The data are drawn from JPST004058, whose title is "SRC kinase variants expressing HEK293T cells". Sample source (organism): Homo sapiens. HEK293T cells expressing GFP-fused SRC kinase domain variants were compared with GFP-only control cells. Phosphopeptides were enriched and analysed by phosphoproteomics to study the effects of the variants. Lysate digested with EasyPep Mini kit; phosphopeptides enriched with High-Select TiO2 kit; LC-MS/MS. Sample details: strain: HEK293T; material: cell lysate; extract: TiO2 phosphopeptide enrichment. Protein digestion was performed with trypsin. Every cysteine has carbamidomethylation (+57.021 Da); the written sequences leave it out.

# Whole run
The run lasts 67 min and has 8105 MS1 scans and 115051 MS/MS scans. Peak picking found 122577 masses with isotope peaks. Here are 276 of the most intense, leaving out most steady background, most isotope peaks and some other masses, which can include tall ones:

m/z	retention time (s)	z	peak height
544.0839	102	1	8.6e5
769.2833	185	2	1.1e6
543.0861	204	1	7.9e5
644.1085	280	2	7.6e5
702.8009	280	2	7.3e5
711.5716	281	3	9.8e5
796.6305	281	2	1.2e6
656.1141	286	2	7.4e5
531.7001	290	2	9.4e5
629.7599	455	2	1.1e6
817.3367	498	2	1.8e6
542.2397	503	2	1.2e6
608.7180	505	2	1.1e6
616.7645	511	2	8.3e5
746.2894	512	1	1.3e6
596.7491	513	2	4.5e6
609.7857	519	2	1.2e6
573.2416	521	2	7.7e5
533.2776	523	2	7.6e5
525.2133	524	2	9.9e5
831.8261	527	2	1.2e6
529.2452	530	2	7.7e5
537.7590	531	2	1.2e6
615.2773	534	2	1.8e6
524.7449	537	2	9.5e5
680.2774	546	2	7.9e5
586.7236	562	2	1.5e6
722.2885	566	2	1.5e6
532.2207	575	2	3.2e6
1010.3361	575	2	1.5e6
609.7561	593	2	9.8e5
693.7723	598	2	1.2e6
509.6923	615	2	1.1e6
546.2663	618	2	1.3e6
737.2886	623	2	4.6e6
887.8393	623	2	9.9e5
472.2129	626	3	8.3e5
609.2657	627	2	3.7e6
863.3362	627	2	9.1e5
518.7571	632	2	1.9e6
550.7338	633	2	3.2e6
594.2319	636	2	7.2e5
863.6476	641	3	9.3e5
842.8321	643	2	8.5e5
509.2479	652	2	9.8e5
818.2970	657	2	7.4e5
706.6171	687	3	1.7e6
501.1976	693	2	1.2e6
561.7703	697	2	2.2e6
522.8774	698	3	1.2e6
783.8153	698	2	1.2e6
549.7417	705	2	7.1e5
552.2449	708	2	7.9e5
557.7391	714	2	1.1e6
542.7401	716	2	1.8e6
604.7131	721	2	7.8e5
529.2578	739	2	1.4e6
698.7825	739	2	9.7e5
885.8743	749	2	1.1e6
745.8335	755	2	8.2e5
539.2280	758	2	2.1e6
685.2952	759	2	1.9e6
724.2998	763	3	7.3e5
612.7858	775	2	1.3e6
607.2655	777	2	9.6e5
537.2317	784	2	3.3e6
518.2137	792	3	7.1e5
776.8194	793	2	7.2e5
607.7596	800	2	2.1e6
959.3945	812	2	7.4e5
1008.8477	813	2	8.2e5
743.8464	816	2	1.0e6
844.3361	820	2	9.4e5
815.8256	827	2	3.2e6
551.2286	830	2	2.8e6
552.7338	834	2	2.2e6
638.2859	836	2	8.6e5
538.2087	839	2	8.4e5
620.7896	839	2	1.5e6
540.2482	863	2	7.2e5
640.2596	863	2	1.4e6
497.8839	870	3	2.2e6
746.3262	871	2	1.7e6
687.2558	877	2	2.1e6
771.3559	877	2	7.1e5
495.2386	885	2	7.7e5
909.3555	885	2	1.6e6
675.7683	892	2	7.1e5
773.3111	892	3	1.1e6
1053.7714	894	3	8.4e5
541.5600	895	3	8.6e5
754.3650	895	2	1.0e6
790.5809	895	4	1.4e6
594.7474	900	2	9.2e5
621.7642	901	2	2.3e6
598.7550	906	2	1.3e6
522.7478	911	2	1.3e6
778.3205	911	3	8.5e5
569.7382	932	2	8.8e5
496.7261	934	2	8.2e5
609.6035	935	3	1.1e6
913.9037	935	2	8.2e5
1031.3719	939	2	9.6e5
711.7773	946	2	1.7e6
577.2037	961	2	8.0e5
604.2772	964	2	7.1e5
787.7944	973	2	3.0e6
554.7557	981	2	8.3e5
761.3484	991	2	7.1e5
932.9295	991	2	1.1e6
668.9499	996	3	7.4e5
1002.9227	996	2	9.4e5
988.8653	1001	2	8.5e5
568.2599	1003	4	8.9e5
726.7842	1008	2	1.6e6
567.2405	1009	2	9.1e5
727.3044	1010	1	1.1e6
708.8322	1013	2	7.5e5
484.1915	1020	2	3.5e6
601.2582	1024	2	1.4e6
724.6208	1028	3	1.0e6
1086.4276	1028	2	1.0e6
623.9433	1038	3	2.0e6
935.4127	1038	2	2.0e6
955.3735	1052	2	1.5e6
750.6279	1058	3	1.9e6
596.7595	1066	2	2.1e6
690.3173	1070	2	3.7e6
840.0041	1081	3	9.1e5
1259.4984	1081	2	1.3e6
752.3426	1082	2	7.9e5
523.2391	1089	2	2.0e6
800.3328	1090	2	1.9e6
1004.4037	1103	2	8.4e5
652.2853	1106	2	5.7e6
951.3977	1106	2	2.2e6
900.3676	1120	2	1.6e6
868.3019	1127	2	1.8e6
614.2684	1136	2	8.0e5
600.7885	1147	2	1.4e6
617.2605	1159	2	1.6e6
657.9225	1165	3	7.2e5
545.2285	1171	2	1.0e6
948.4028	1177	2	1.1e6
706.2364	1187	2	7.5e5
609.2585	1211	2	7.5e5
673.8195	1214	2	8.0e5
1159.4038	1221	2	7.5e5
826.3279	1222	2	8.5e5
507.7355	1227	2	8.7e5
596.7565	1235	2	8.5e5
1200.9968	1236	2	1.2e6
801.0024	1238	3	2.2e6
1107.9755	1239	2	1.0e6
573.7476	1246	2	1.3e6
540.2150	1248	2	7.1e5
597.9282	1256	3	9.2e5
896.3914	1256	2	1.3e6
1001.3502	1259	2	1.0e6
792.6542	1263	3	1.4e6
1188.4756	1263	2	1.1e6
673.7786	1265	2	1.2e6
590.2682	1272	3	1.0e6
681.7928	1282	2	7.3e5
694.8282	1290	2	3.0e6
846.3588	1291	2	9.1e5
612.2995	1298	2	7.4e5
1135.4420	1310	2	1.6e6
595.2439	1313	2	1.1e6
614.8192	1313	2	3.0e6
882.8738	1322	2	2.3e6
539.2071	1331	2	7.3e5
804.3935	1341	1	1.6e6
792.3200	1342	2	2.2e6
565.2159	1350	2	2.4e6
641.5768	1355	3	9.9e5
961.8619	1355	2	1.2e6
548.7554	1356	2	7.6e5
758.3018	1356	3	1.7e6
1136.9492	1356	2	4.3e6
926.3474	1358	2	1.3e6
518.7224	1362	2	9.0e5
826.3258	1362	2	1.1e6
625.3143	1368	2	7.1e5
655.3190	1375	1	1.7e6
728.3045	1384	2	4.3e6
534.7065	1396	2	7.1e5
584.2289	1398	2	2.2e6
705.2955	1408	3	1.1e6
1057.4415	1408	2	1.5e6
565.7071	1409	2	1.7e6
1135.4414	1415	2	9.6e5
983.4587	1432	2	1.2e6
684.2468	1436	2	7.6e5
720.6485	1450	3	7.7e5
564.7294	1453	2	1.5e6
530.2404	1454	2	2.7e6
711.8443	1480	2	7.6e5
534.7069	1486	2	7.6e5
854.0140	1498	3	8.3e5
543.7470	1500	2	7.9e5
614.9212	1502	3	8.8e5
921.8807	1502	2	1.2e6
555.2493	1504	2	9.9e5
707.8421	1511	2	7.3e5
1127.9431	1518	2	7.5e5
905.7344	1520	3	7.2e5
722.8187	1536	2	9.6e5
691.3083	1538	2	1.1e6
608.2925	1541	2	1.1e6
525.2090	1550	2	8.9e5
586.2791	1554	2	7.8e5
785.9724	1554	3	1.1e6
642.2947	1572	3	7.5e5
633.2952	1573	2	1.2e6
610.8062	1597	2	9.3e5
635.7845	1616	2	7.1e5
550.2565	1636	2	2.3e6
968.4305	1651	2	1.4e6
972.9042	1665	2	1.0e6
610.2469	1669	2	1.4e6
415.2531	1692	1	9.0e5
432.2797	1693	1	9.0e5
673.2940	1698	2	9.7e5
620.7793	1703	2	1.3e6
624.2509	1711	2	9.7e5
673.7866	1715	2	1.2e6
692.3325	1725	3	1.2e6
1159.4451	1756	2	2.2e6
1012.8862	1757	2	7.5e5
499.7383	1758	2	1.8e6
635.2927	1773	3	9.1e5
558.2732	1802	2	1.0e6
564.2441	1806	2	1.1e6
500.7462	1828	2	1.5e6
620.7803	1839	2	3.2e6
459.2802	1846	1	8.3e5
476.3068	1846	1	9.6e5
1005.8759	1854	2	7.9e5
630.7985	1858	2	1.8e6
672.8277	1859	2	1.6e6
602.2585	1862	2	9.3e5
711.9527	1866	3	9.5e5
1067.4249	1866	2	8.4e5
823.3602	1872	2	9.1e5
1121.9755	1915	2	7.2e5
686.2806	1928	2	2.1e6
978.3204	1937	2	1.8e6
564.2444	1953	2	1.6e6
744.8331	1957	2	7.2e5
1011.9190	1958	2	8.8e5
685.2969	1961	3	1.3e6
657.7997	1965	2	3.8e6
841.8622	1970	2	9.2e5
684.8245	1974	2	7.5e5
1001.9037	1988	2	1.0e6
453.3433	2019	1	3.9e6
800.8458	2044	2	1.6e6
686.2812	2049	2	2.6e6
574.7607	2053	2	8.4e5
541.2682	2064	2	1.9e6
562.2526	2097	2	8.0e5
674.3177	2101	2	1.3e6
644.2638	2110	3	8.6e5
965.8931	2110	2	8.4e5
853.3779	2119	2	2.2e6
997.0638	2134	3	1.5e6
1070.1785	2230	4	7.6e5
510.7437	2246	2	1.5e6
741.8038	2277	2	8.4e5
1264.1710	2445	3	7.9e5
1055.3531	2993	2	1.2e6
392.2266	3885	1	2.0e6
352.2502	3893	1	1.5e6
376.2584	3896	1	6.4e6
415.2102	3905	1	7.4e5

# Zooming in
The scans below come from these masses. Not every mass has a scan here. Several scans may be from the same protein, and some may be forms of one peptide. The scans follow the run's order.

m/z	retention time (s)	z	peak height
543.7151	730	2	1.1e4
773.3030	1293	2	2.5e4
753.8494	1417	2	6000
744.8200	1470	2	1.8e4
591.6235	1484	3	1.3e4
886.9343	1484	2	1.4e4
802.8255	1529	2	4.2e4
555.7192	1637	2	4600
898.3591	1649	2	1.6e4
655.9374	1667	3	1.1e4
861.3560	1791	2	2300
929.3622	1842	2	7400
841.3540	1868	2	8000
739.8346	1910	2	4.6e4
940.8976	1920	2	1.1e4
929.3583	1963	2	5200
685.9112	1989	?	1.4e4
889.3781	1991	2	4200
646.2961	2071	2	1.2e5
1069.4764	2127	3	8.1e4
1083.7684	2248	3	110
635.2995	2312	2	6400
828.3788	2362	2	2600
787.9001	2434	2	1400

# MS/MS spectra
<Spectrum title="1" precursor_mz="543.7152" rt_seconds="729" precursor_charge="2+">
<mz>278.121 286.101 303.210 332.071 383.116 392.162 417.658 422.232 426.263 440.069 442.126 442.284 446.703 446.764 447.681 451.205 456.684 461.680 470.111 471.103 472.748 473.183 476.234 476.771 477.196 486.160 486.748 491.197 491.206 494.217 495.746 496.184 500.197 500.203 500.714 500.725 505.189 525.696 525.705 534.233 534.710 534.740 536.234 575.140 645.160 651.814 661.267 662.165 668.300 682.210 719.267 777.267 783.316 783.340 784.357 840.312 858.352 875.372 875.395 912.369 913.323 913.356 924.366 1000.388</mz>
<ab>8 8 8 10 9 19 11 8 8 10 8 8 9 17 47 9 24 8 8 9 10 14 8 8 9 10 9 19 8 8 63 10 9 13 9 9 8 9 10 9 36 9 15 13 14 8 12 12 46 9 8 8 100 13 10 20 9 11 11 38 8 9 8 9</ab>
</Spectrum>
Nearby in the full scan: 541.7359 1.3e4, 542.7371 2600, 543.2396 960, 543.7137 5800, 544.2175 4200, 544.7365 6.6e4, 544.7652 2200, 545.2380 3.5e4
Peptide matches:
- SSEDY[Phospho]IHR (prob. 0.99)
From: Probable ATP-dependent RNA helicase DDX5 (DDX5, P17844)
Annotated peaks: 286.101 is b3-H2O; 392.162 is y5(2+); 447.681 is y6-H2O(2+); 456.684 is y6(2+); 491.197 is y7-H2O(2+); 500.203 is y7(2+); 534.710 is p-H2O(2+); 575.140 is internal-SEDY[Phospho]; 662.165 is b5; 668.300 is y4; 783.316 is y5; 912.369 is y6

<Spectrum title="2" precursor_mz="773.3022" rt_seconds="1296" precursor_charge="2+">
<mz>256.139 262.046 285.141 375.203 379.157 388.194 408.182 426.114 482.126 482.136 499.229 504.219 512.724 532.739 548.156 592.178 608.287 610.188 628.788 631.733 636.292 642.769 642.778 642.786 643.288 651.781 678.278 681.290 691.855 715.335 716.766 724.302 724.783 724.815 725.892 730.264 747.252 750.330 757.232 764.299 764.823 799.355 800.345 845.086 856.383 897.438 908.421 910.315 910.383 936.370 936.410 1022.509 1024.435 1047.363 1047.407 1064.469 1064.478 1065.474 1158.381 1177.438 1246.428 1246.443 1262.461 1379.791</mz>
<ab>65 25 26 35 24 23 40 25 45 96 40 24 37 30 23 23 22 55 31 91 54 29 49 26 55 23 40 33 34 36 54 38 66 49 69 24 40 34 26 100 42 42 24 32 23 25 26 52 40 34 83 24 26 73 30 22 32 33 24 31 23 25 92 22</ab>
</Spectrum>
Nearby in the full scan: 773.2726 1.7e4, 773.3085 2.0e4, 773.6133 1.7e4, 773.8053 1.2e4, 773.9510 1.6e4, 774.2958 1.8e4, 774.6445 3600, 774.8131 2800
Peptide matches:
- PWSQHYHQGYY[Phospho] (prob. 0.99)
From: Heterogeneous nuclear ribonucleoprotein U (HNRNPU, Q00839)
Annotated peaks: 262.046 is y1; 482.136 is y3; 499.229 is b4; 532.739 is b8(2+); 592.178 is y4-H2O; 610.188 is y4; 631.733 is y9(2+); 636.292 is b5; 642.778 is b10(2+); 724.302 is p-H3PO4(2+); 724.783 is y10(2+); 747.252 is y5; 764.299 is p-H2O(2+); 799.355 is b6; 908.421 is a7; 910.315 is y6; 936.410 is b7; 1047.363 is y7; 1064.469 is b8; 1158.381 is y8-NH3; 1262.461 is y9

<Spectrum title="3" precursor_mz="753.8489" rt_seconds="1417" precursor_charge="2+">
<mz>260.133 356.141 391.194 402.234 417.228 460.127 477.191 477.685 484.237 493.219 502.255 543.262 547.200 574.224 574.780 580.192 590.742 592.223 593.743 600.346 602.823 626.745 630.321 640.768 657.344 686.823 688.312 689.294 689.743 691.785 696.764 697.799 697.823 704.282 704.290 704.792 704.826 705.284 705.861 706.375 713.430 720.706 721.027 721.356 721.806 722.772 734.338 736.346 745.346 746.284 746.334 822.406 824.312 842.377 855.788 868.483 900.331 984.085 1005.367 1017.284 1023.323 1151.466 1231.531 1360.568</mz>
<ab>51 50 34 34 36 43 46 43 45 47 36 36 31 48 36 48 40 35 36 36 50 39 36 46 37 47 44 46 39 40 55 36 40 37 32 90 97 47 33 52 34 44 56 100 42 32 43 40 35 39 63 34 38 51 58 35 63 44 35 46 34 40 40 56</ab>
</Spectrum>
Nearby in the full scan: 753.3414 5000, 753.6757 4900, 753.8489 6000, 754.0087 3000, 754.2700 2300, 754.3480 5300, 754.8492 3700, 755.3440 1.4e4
Peptide matches:
- LLY[Phospho]TDRYPEEK (prob. 0.80)
- LLYTDRY[Phospho]PEEK (prob. 0.05)
Too few site-determining ions to place the modification firmly.
From: Transcription termination factor 1 (TTF1, Q15361)
Annotated peaks (top candidate): 484.237 is y4-H2O; 502.255 is y4; 640.768 is y9(2+); 688.312 is y10-H2O(2+); 745.346 is p-NH3(2+); 842.377 is b6; 1231.531 is b9; 1360.568 is b10

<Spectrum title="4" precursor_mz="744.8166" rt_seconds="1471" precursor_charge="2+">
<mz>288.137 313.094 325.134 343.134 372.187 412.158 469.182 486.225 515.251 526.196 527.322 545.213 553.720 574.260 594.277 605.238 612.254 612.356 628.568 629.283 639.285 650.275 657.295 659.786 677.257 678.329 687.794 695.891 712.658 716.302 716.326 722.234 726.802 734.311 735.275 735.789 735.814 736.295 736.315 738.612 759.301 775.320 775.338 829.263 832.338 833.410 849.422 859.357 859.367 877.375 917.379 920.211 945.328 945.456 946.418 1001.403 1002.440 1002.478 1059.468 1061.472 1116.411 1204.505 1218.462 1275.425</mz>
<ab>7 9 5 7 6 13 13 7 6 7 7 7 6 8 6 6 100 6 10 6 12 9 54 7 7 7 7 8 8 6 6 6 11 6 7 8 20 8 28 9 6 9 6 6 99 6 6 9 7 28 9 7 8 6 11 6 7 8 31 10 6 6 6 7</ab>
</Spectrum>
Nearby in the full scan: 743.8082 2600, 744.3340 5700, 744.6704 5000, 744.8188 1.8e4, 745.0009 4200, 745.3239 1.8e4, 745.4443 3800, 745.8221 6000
Peptide matches:
- GGGGGGSGGIGYPY[Phospho]PR (prob. 0.99)
From: Heterogeneous nuclear ribonucleoprotein U (HNRNPU, Q00839)
Annotated peaks: 343.134 is b6; 412.158 is b7-H2O; 469.182 is b8-H2O; 526.196 is b9-H2O; 612.254 is y4; 639.285 is b10-H2O; 650.275 is y13-H2O(2+); 657.295 is b10; 687.794 is y14(2+); 716.302 is y15(2+); 735.814 is p-H2O(2+); 736.295 is p-NH3(2+); 736.315 is p-H2O(2+) M+1; 775.320 is y5; 832.338 is y6; 859.367 is b12-H2O; 877.375 is b12; 1002.440 is y8; 1059.468 is y9

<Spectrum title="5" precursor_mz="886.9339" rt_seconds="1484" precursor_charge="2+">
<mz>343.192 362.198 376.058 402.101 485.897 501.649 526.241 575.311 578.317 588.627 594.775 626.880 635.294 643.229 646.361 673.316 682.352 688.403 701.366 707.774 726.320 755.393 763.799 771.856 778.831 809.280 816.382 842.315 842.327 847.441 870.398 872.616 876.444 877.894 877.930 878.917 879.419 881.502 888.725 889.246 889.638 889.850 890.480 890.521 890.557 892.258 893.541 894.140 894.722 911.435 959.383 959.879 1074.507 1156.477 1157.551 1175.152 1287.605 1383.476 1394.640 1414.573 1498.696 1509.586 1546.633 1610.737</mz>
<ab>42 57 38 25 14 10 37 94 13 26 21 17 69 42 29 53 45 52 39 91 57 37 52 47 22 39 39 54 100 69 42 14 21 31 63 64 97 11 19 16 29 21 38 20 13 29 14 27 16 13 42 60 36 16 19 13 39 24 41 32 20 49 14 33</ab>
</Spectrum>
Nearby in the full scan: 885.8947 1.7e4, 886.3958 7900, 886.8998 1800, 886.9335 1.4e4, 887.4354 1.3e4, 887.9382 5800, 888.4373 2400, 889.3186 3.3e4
Peptide matches:
- KVDGS[Phospho]VNAYAINVSQK (prob. 0.85)
From: U4/U6.U5 small nuclear ribonucleoprotein 27 kDa protein (SNRNP27, Q8WVK2)
Annotated peaks: 343.192 is b3; 362.198 is y3; 575.311 is y5; 682.352 is b7-H3PO4; 688.403 is y6; 877.930 is p-H2O(2+); 1394.640 is b13-NH3; 1498.696 is b14

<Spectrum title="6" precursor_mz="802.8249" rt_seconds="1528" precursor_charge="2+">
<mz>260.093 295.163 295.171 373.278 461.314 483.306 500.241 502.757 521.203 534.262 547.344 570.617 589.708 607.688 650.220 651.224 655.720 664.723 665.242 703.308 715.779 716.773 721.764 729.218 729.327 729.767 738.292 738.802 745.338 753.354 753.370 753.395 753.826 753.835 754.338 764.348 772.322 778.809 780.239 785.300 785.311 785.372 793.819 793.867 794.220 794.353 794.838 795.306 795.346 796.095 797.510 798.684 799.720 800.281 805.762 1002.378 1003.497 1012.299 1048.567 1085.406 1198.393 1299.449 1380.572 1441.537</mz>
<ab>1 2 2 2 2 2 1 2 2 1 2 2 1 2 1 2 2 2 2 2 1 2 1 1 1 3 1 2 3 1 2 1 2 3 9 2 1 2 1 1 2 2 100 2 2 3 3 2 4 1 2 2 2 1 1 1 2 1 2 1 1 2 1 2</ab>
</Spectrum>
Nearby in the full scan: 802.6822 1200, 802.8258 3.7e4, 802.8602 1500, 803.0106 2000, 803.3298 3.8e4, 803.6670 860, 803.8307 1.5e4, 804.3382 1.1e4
Peptide matches:
- ENY[Phospho]DRGY[Phospho]SSLLK (prob. 0.90)
From: Probable ATP-dependent RNA helicase DDX5 (DDX5, P17844)
Annotated peaks: 373.278 is y3; 547.344 is y5; 607.688 is b9-H2O(2+); 664.723 is b10-NH3(2+); 729.767 is b11(2+); 738.292 is y11(2+); 753.835 is p-H3PO4(2+); 793.819 is p-H2O(2+); 1003.497 is y8

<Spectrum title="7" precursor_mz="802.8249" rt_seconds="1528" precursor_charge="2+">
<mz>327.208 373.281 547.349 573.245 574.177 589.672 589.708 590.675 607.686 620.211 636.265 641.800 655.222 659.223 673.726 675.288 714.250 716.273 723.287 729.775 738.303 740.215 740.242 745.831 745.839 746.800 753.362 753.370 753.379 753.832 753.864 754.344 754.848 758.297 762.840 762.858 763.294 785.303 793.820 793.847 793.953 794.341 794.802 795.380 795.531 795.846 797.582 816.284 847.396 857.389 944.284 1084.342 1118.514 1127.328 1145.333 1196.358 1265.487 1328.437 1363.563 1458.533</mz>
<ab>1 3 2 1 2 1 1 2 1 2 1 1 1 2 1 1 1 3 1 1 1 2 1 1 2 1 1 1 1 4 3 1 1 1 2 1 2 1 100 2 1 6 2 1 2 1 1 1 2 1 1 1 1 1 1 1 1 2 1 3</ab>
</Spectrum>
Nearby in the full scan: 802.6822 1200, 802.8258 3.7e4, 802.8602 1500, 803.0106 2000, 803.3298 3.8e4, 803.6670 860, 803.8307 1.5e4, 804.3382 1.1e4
Same precursor as scan 6 and at about the same time. Shared peaks include that scan's b11(2+), y3, y5 and y11(2+).
Peptide matches:
- ENY[Phospho]DRGY[Phospho]SSLLK (prob. 0.99)
From: Probable ATP-dependent RNA helicase DDX5 (DDX5, P17844)
Annotated peaks: 373.281 is y3; 547.349 is y5; 607.686 is b9-H2O(2+); 729.775 is b11(2+); 738.303 is y11(2+); 740.242 is b5-H2O; 753.832 is p-H3PO4(2+); 793.820 is p-H2O(2+); 847.396 is y7; 1118.514 is y9; 1127.328 is b8-H2O; 1145.333 is b8; 1458.533 is b11

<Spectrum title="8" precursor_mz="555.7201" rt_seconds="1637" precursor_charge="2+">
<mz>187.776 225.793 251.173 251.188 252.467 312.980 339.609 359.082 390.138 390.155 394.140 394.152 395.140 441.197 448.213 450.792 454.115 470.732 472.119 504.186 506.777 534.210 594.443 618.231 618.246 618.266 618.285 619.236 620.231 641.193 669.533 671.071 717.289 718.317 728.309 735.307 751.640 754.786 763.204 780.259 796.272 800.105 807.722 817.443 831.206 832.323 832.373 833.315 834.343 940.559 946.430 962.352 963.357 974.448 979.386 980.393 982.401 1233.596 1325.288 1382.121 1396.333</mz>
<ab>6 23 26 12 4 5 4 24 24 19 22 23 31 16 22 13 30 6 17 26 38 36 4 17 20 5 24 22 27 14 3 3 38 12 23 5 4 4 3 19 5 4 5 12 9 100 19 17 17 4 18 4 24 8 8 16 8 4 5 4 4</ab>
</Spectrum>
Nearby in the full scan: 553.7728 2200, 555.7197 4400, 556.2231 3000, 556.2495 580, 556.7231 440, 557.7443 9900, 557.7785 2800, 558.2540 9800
Peptide matches:
- MFDVNNY[Phospho]K (prob. 0.99)
From: Transcription termination factor 1 (TTF1, Q15361)
Annotated peaks: 390.138 is y2; 394.140 is b3; 472.119 is internal-NNY[Phospho]; 504.186 is y3; 618.231 is y4; 717.289 is y5; 832.323 is y6; 962.352 is y7-NH3; 979.386 is y7

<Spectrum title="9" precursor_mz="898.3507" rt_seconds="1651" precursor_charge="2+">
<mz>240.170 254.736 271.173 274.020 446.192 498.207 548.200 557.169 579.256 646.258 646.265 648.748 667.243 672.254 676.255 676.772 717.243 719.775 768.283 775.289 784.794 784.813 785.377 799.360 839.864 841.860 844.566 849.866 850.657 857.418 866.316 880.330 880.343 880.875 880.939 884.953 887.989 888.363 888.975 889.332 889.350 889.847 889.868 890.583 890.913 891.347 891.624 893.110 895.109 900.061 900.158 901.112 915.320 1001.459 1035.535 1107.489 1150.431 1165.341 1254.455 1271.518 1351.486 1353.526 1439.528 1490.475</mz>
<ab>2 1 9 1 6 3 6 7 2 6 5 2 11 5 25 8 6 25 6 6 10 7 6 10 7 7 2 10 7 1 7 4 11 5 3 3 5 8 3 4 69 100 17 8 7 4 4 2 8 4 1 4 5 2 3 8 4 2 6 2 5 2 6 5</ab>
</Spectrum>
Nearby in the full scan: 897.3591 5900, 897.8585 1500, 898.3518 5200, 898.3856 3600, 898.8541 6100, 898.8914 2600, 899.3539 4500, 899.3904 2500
Peptide matches:
- EVESPY[Phospho]EVHDY[Phospho]IR (prob. 0.90)
From: GRB10-interacting GYF protein 2 (GIGYF2, Q6Y7W6)
Annotated peaks: 271.173 is y2-NH3; 646.258 is y4; 667.243 is y9-H2O(2+); 676.255 is y9(2+); 719.775 is y10(2+); 775.289 is y11-H2O(2+); 889.350 is p-H2O(2+); 889.847 is p-NH3(2+); 1150.431 is b9; 1254.455 is y8; 1351.486 is y9; 1490.475 is b11-H2O

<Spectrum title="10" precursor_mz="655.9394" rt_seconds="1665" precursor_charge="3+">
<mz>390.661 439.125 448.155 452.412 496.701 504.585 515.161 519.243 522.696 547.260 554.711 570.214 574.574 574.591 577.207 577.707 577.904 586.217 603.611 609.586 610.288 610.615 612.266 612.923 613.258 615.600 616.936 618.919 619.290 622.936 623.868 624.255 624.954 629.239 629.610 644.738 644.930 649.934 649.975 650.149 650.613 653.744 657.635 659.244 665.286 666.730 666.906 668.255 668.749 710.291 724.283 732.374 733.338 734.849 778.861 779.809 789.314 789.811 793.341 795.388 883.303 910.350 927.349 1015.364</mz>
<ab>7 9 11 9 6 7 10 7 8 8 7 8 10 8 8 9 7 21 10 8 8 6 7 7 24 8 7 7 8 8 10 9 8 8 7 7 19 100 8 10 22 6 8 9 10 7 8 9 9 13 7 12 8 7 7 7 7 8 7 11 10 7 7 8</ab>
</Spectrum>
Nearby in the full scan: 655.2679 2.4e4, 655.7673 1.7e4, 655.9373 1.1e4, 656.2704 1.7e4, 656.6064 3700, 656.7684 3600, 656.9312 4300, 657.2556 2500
Peptide matches:
- EDHGRGY[Phospho]FEYIEENK (prob. 0.90)
From: Heterogeneous nuclear ribonucleoprotein U (HNRNPU, Q00839)
Annotated peaks: 448.155 is b7(2+); 519.243 is y4; 577.207 is b9-H2O(2+); 577.707 is b9-NH3(2+); 586.217 is b9(2+); 612.923 is y14(3+); 649.934 is p-H2O(3+); 659.244 is b10-NH3(2+); 724.283 is b11(2+); 779.809 is b12-H2O(2+); 795.388 is y6; 910.350 is b14(2+)

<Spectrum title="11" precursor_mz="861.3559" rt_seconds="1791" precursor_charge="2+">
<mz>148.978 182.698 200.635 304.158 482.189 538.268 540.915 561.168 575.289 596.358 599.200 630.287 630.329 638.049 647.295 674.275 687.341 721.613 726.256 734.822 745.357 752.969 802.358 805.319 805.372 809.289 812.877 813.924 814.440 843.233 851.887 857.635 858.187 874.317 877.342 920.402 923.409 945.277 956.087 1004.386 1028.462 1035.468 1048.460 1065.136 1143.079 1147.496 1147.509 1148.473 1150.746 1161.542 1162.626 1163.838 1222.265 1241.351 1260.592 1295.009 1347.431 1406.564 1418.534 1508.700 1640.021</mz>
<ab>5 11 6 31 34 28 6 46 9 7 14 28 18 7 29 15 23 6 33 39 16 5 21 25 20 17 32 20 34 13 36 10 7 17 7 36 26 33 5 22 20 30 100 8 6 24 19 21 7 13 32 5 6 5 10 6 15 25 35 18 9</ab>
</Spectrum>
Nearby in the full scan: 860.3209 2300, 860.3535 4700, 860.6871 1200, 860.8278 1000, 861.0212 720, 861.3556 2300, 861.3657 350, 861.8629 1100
Peptide matches:
- M[Oxidation]VAY[Phospho]LQDSALDDER (prob. 0.99)
From: GRB10-interacting GYF protein 2 (GIGYF2, Q6Y7W6)
Annotated peaks: 304.158 is y2; 561.168 is b4; 647.295 is y5; 674.275 is b5; 805.372 is y7; 920.402 is y8; 1004.386 is b8; 1048.460 is y9; 1161.542 is y10; 1418.534 is b12

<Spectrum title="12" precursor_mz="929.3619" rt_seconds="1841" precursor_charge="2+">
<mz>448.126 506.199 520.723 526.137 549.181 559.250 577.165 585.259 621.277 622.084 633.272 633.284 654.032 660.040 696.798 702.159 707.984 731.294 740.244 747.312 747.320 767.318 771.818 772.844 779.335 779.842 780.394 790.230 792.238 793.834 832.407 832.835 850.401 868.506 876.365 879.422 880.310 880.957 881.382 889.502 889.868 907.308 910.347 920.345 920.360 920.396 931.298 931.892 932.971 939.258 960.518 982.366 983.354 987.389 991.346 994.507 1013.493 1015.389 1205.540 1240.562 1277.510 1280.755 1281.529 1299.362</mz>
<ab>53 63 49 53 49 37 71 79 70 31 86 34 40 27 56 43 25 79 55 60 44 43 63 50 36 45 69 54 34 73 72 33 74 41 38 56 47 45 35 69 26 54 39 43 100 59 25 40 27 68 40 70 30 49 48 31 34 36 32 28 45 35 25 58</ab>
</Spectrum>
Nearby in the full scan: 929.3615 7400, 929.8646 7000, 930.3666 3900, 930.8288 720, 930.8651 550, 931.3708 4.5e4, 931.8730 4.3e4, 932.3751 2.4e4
Peptide matches:
- GY[Phospho]FEYIEENKY[Phospho]SR (prob. 0.95)
From: Heterogeneous nuclear ribonucleoprotein U (HNRNPU, Q00839)
Annotated peaks: 448.126 is b3; 577.165 is b4; 633.272 is y4; 696.798 is y10-H2O(2+); 740.244 is b5; 747.320 is y5; 779.335 is y11(2+); 779.842 is y11(2+) M+1; 876.365 is y6; 920.360 is p-H2O(2+); 982.366 is b7; 987.389 is y7-H2O; 1281.529 is y9

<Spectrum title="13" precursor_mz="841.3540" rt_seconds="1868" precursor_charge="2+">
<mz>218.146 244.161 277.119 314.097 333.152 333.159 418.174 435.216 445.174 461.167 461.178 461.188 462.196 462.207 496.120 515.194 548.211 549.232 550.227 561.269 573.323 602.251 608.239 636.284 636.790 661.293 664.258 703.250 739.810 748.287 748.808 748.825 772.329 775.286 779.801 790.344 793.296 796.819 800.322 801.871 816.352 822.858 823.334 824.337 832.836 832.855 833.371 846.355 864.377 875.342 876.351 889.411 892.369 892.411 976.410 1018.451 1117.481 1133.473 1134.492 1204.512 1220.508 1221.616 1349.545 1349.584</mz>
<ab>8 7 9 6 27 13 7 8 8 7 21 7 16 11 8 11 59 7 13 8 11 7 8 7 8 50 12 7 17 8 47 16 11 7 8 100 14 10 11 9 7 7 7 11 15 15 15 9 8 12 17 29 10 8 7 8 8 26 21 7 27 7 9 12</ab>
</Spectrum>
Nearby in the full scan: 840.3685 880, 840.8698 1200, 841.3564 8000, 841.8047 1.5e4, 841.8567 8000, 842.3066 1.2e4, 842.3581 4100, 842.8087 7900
Peptide matches:
- ANFESDEVELSY[Phospho]AK (prob. 0.99)
From: Heterogeneous nuclear ribonucleoprotein U (HNRNPU, Q00839)
Annotated peaks: 218.146 is y2; 277.119 is internal-FE; 333.159 is b3; 445.174 is b4-NH3; 461.178 is y3; 462.196 is b4; 548.211 is y4; 549.232 is b5; 602.251 is y10-NH3(2+); 661.293 is y5; 664.258 is b6; 739.810 is y12-H2O(2+); 748.808 is y12(2+); 772.329 is y6-H2O; 775.286 is b7-H2O; 790.344 is y6; 793.296 is b7; 796.819 is y13-H2O(2+); 832.836 is p-NH3(2+); 864.377 is a8; 875.342 is b8-NH3; 889.411 is y7; 892.369 is b8; 1018.451 is y8; 1117.481 is b10-NH3; 1133.473 is y9; 1134.492 is b10; 1204.512 is b11-NH3; 1220.508 is y10; 1349.545 is y11

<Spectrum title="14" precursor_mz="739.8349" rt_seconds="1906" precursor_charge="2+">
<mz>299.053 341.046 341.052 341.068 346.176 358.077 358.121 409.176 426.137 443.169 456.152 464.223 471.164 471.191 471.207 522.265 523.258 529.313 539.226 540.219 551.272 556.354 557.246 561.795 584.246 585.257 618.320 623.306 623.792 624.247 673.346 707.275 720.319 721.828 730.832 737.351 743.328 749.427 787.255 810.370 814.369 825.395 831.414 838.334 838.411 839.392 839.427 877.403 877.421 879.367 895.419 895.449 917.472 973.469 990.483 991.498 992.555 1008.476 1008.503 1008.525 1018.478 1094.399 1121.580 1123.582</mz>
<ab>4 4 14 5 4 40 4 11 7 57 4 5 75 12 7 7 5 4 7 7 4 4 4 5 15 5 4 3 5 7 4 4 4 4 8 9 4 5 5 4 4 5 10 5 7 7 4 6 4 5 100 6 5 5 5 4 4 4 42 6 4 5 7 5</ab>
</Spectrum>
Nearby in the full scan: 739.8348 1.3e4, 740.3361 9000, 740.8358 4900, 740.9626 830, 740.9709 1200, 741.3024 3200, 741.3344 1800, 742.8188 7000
Peptide matches:
- Y[Phospho]NILGTNTIM[Oxidation]DK (prob. 0.99)
From: Heterogeneous nuclear ribonucleoprotein U (HNRNPU, Q00839)
Annotated peaks: 341.052 is b2-NH3; 358.077 is b2; 409.176 is y3; 443.169 is a3; 471.164 is b3; 522.265 is y4; 584.246 is b4; 618.320 is y11(2+); 623.306 is y5; 624.247 is b5-NH3; 720.319 is y6-NH3; 730.832 is p-H2O(2+); 737.351 is y6; 877.403 is y8-H2O; 895.419 is y8; 990.483 is y9-H2O; 1008.503 is y9; 1121.580 is y10

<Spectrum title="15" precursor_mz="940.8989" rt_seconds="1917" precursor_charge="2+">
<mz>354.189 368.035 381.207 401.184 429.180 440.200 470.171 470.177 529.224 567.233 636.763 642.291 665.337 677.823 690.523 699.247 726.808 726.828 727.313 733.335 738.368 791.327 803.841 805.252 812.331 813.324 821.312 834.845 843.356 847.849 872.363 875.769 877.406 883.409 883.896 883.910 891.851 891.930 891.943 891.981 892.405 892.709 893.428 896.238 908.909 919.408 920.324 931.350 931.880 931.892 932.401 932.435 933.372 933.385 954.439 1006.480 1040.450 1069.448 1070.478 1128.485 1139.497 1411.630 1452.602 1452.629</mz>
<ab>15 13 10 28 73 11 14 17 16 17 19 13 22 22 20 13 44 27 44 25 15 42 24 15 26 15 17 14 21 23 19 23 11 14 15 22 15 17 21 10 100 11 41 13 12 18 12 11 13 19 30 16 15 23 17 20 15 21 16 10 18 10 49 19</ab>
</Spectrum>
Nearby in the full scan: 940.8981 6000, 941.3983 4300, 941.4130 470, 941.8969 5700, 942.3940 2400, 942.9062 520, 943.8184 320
Peptide matches:
- PAMEPGNGSLDLGGDS[Phospho]AGR (prob. 0.80)
From: Heterogeneous nuclear ribonucleoprotein U (HNRNPU, Q00839), if the peptide is right
Annotated peaks: 401.184 is a4; 429.180 is b4; 470.177 is y4; 677.823 is y15-H3PO4(2+); 699.247 is y7; 726.808 is y15(2+); 727.313 is y15(2+) M+1; 791.327 is y16(2+); 812.331 is y8; 847.849 is y17-H2O(2+); 931.892 is p-H2O(2+); 932.401 is p-H2O(2+) M+1; 954.439 is b10; 1040.450 is y10; 1069.448 is b11; 1411.630 is b15; 1452.602 is y15

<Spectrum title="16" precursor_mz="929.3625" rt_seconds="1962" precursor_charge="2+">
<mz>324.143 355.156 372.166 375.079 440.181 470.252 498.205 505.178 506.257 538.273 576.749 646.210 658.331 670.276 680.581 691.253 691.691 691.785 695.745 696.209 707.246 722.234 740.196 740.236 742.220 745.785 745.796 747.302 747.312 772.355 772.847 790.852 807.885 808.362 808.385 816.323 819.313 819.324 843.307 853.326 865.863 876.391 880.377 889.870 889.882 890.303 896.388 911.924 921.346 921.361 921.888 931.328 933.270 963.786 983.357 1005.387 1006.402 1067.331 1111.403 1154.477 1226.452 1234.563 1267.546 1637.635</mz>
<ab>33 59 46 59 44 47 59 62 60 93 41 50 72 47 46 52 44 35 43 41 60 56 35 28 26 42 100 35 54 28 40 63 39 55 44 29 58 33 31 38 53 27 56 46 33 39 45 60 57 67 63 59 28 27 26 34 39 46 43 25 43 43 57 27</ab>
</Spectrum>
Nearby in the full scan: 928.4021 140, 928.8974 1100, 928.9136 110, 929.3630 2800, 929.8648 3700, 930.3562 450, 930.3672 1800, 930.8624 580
Peptide matches:
- GYFEY[Phospho]IEENKY[Phospho]SR (prob. 0.95)
- GYFEY[Phospho]IEENKYS[Phospho]R (prob. 0.05)
Too few site-determining ions to place the modification firmly.
From: Heterogeneous nuclear ribonucleoprotein U (HNRNPU, Q00839)
Annotated peaks (top candidate): 505.178 is y3; 722.234 is b5-H2O; 740.236 is b5; 745.785 is y10(2+); 747.312 is y5; 819.313 is y11(2+); 853.326 is b6; 880.377 is p-H3PO4(2+); 1005.387 is y7; 1111.403 is b8; 1637.635 is y11

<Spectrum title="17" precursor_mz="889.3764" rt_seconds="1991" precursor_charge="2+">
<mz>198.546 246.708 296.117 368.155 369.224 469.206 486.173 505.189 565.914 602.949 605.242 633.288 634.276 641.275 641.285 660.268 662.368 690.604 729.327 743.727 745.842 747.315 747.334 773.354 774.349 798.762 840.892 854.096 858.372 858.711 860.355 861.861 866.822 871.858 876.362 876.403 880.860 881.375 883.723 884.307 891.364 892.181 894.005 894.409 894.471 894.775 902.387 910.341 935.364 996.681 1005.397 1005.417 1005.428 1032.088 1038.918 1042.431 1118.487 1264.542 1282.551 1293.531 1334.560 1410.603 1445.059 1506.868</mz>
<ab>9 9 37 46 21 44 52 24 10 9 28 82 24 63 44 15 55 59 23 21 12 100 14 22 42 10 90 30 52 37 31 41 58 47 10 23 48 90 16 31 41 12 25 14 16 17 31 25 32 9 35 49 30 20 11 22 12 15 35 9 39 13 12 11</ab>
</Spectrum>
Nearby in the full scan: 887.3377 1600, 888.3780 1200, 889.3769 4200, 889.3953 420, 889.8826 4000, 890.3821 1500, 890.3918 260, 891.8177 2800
Compared with scan 12, the neutral mass is about 79.97 Da lighter. The peaks in common include scan 12's y5 and y6. Moved by the same mass: that scan's b3 to 368.155, b5 to 660.268, b7 to 902.387.
Peptide matches:
- GYFEYIEENKY[Phospho]SR (prob. 0.99)
From: Heterogeneous nuclear ribonucleoprotein U (HNRNPU, Q00839)
Annotated peaks: 368.155 is b3; 486.173 is internal-NKY[Phospho]; 505.189 is y3; 641.275 is y9(2+); 660.268 is b5; 747.315 is y5; 773.354 is b6; 876.362 is y6; 880.860 is p-NH3(2+); 902.387 is b7; 1005.397 is y7; 1118.487 is y8; 1264.542 is y9-NH3; 1410.603 is y10

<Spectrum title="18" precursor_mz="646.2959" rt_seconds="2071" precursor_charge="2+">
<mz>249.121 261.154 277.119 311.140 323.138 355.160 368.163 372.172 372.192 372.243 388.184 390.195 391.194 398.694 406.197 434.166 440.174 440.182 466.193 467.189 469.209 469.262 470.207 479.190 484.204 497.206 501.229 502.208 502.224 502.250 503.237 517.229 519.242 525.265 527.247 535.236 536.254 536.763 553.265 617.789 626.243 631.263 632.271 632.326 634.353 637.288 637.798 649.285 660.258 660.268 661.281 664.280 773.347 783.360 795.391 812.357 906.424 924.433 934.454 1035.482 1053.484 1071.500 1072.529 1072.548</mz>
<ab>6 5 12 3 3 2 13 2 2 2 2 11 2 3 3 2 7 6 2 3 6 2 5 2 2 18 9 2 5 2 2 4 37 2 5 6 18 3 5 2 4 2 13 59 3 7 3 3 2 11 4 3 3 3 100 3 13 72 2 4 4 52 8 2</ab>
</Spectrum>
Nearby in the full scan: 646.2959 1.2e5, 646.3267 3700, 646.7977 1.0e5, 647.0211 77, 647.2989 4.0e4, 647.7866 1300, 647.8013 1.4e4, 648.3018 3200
Against scan 17, the neutral mass is about 486.16 Da lighter. The peaks in common include that scan's b3, b5 and b6. Moved by the same mass: that scan's y5 to 261.154 (y2 here), y6 to 390.195 (y3 here), y7 to 519.242 (y4 here), y8 to 632.326 (y5 here), y10 to 924.433 (y7 here).
Peptide matches:
- GYFEYIEENK (prob. 0.99)
From: Heterogeneous nuclear ribonucleoprotein U (HNRNPU, Q00839)
Annotated peaks: 261.154 is y2; 277.119 is internal-FE; 311.140 is internal-YF; 368.163 is b3; 372.192 is y3-H2O; 390.195 is y3; 406.197 is internal-EYI; 440.182 is internal-YFE; 469.209 is a4; 479.190 is b4-H2O; 497.206 is b4; 501.229 is y4-H2O; 519.242 is y4; 527.247 is y8-H2O(2+); 536.254 is y8(2+); 553.265 is internal-FEYI; 617.789 is y9(2+); 632.271 is a5; 632.326 is y5; 637.288 is p-H2O(2+); 660.268 is b5; 773.347 is b6; 795.391 is y6; 906.424 is y7-H2O; 924.433 is y7; 1053.484 is y8-H2O; 1071.500 is y8

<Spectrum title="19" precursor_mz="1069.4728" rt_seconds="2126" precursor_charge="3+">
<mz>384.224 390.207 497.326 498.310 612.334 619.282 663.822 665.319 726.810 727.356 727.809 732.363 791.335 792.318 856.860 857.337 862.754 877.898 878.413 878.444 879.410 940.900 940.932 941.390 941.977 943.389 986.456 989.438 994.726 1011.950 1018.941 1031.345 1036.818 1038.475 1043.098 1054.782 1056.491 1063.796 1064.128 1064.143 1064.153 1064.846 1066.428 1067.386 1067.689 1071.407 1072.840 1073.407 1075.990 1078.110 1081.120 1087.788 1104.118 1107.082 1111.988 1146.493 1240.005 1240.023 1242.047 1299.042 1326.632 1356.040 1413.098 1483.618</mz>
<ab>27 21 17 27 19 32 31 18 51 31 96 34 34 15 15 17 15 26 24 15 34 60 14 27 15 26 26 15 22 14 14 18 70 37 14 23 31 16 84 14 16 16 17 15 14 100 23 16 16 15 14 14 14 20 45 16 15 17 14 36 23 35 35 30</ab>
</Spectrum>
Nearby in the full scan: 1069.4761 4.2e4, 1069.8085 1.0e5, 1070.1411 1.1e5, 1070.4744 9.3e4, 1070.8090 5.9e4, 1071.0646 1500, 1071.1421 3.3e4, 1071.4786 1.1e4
Peptide matches:
- LQAALDDEEAGGRPAMEPGNGS[Phospho]LDLGGDSAGR (prob. 0.90)
From: Heterogeneous nuclear ribonucleoprotein U (HNRNPU, Q00839)
Annotated peaks: 384.224 is b4; 390.207 is y4; 612.334 is b6; 619.282 is y7; 663.822 is b13(2+); 726.810 is y15(2+); 727.356 is b7; 732.363 is y8; 791.335 is y16(2+); 856.860 is y17(2+); 877.898 is b17(2+); 940.900 is y19(2+); 1011.950 is b20(2+); 1018.941 is y20(2+); 1036.818 is p-H3PO4(3+); 1038.475 is b10-H2O; 1056.491 is b10; 1063.796 is p-NH3(3+); 1326.632 is b13

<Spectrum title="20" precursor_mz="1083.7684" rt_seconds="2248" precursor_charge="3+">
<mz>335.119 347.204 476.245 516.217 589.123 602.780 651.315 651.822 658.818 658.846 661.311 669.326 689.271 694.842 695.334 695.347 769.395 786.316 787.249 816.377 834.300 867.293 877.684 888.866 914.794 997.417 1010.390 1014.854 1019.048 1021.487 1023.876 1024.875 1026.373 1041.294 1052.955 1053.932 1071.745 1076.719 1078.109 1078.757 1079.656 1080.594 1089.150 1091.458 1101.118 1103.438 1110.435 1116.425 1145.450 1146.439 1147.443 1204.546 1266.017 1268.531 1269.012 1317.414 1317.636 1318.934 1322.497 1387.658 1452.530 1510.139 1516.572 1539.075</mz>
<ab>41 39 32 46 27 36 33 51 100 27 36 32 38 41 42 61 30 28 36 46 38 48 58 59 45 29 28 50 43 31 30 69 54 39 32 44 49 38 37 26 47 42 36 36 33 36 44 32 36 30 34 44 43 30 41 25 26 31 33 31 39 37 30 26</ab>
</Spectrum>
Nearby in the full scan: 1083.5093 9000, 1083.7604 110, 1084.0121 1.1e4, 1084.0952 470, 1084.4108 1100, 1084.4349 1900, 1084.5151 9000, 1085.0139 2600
Peptide matches:
- HLEPEPEEEIIAEDY[Phospho]DDDPVDY[Phospho]EATR (prob. 0.90)
From: Polyglutamine-binding protein 1 (PQBP1, O60828)
Annotated peaks: 347.204 is y3; 476.245 is y4; 658.818 is b11(2+); 816.377 is b14(2+); 834.300 is y6; 867.293 is y13(2+); 1014.854 is y16-H2O(2+); 1023.876 is y16(2+); 1110.435 is b18(2+); 1145.450 is y9; 1266.017 is b21(2+); 1322.497 is y21(2+); 1387.658 is b12

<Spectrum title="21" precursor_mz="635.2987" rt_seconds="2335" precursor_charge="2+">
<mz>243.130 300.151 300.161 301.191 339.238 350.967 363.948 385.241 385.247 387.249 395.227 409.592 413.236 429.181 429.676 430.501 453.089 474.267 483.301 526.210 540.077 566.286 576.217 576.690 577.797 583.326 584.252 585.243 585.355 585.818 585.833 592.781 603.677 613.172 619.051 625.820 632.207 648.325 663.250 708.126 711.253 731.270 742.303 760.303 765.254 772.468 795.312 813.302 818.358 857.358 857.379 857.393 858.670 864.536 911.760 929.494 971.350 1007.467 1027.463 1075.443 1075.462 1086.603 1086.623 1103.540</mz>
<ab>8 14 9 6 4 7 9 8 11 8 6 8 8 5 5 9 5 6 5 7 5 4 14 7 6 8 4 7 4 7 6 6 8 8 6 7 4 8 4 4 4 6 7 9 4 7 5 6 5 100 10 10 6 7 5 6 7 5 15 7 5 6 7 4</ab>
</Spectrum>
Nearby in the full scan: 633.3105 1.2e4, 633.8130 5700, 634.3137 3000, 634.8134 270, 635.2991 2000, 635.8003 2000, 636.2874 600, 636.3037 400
Peptide matches:
- LEGLPPSWY[Phospho]K (prob. 0.99)
From: Polyglutamine-binding protein 1 (PQBP1, O60828)
Annotated peaks: 243.130 is b2; 300.151 is b3; 385.241 is a4; 395.227 is b4-H2O; 413.236 is b4; 429.181 is y6(2+); 576.217 is y3; 663.250 is y4; 711.253 is internal-PPSWY[Phospho]; 760.303 is y5; 857.358 is y6; 1027.463 is y8

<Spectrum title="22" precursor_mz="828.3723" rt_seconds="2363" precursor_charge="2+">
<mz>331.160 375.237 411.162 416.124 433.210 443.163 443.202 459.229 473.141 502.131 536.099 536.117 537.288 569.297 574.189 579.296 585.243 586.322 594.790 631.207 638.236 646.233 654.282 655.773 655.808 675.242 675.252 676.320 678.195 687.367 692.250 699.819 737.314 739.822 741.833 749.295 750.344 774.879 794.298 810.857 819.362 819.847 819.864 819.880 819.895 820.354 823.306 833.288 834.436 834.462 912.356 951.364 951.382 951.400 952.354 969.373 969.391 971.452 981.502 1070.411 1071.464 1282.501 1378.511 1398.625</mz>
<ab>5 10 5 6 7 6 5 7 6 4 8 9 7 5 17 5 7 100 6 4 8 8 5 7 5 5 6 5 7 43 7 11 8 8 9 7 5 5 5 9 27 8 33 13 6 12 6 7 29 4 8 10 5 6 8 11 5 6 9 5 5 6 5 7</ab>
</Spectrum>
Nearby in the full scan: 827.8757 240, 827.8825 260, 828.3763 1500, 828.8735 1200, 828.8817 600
Peptide matches:
- TGTAY[Phospho]TFFTPNN[Deamidated]IK (prob. 0.20)
- TGTAY[Phospho]TFFTPN[Deamidated]NIK (prob. 0.15)
From: Probable ATP-dependent RNA helicase DDX5 (DDX5, P17844), if the peptide is right
Annotated peaks (top candidate): 331.160 is b4; 416.124 is internal-TAY[Phospho]; 473.141 is internal-GTAY[Phospho]; 569.297 is y5-NH3; 574.189 is b5; 586.322 is y5; 654.282 is y10-H2O(2+); 675.242 is b6; 687.367 is y6; 819.362 is p-H2O(2+); 819.864 is p-NH3(2+); 834.436 is y7; 951.364 is b8-H2O; 969.373 is b8; 981.502 is y8; 1070.411 is b9

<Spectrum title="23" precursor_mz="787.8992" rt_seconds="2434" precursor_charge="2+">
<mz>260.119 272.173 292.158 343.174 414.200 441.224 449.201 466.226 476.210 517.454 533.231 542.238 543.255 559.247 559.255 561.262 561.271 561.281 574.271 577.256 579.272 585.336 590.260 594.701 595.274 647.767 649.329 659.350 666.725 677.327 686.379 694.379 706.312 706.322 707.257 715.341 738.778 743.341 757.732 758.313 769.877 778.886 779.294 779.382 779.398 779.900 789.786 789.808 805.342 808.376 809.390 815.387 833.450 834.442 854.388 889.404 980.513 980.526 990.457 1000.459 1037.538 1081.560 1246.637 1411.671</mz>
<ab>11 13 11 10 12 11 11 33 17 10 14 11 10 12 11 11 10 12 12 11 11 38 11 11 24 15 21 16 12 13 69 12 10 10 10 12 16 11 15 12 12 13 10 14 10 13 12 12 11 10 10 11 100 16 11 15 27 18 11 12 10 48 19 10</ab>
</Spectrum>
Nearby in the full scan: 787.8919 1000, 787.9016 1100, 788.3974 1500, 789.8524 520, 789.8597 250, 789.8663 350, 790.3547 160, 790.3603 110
Peptide matches:
- TGTAYTFFTPNNIK (prob. 0.90)
From: Probable ATP-dependent RNA helicase DDX5 (DDX5, P17844)
Annotated peaks: 476.210 is b5-H2O; 559.255 is internal-YTFF; 577.256 is b6-H2O; 585.336 is y5; 595.274 is b6; 649.329 is y11-H2O(2+); 686.379 is y6; 778.886 is p-H2O(2+); 779.382 is p-NH3(2+); 833.450 is y7; 889.404 is b8; 980.526 is y8; 990.457 is b9; 1081.560 is y9; 1411.671 is b13-NH3

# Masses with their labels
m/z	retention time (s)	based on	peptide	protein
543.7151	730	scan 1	SSEDY[Phospho]IHR	DDX5
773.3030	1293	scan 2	PWSQHYHQGYY[Phospho]	HNRNPU
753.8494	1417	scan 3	LLY[Phospho]TDRYPEEK (site uncertain)	TTF1
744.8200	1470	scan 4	GGGGGGSGGIGYPY[Phospho]PR	HNRNPU
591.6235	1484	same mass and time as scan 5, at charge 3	KVDGS[Phospho]VNAYAINVSQK	SNRNP27
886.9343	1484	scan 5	KVDGS[Phospho]VNAYAINVSQK	SNRNP27
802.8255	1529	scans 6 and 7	ENY[Phospho]DRGY[Phospho]SSLLK	DDX5
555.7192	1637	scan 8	MFDVNNY[Phospho]K	TTF1
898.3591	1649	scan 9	EVESPY[Phospho]EVHDY[Phospho]IR	GIGYF2
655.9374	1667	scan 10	EDHGRGY[Phospho]FEYIEENK	HNRNPU
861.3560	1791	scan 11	M[Oxidation]VAY[Phospho]LQDSALDDER	GIGYF2
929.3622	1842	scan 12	GY[Phospho]FEYIEENKY[Phospho]SR	HNRNPU
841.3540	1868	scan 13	ANFESDEVELSY[Phospho]AK	HNRNPU
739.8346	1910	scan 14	Y[Phospho]NILGTNTIM[Oxidation]DK	HNRNPU
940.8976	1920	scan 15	PAMEPGNGSLDLGGDS[Phospho]AGR (uncertain)	HNRNPU, if the peptide is right
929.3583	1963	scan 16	GYFEY[Phospho]IEENKY[Phospho]SR (site uncertain)	HNRNPU
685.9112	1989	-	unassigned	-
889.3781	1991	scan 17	GYFEYIEENKY[Phospho]SR	HNRNPU
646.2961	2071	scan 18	GYFEYIEENK	HNRNPU
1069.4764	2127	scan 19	LQAALDDEEAGGRPAMEPGNGS[Phospho]LDLGGDSAGR	HNRNPU
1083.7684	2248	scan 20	HLEPEPEEEIIAEDY[Phospho]DDDPVDY[Phospho]EATR	PQBP1
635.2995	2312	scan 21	LEGLPPSWY[Phospho]K	PQBP1
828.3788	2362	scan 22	TGTAY[Phospho]TFFTPNN[Deamidated]IK (only a guess)	DDX5, if the peptide is right
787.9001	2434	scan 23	TGTAYTFFTPNNIK	DDX5

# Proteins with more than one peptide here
- Scans 1, 6, 7 and 23: 3 peptides of Probable ATP-dependent RNA helicase DDX5 (DDX5, P17844). These scans cover residues 421-428, 438-451 and 512-523 of its 614 residues. Scan 22 may belong here too.
- Scans 2, 4, 10, 12, 13, 14, 16, 17, 18 and 19: 8 peptides of Heterogeneous nuclear ribonucleoprotein U (HNRNPU, Q00839). These scans cover residues 38-69, 251-268, 410-423, 525-536, 740-755 and 815-825 of its 825 residues. Scan 15 may belong here too.
- Scans 3 and 8: 2 peptides of Transcription termination factor 1 (TTF1, Q15361). These scans cover residues 566-576 and 610-617 of its 905 residues.
- Scans 9 and 11: 2 peptides of GRB10-interacting GYF protein 2 (GIGYF2, Q6Y7W6). These scans cover residues 498-511 and 1163-1175 of its 1299 residues.
- Scans 20 and 21: 2 peptides of Polyglutamine-binding protein 1 (PQBP1, O60828). These scans cover residues 19-54 of its 265 residues.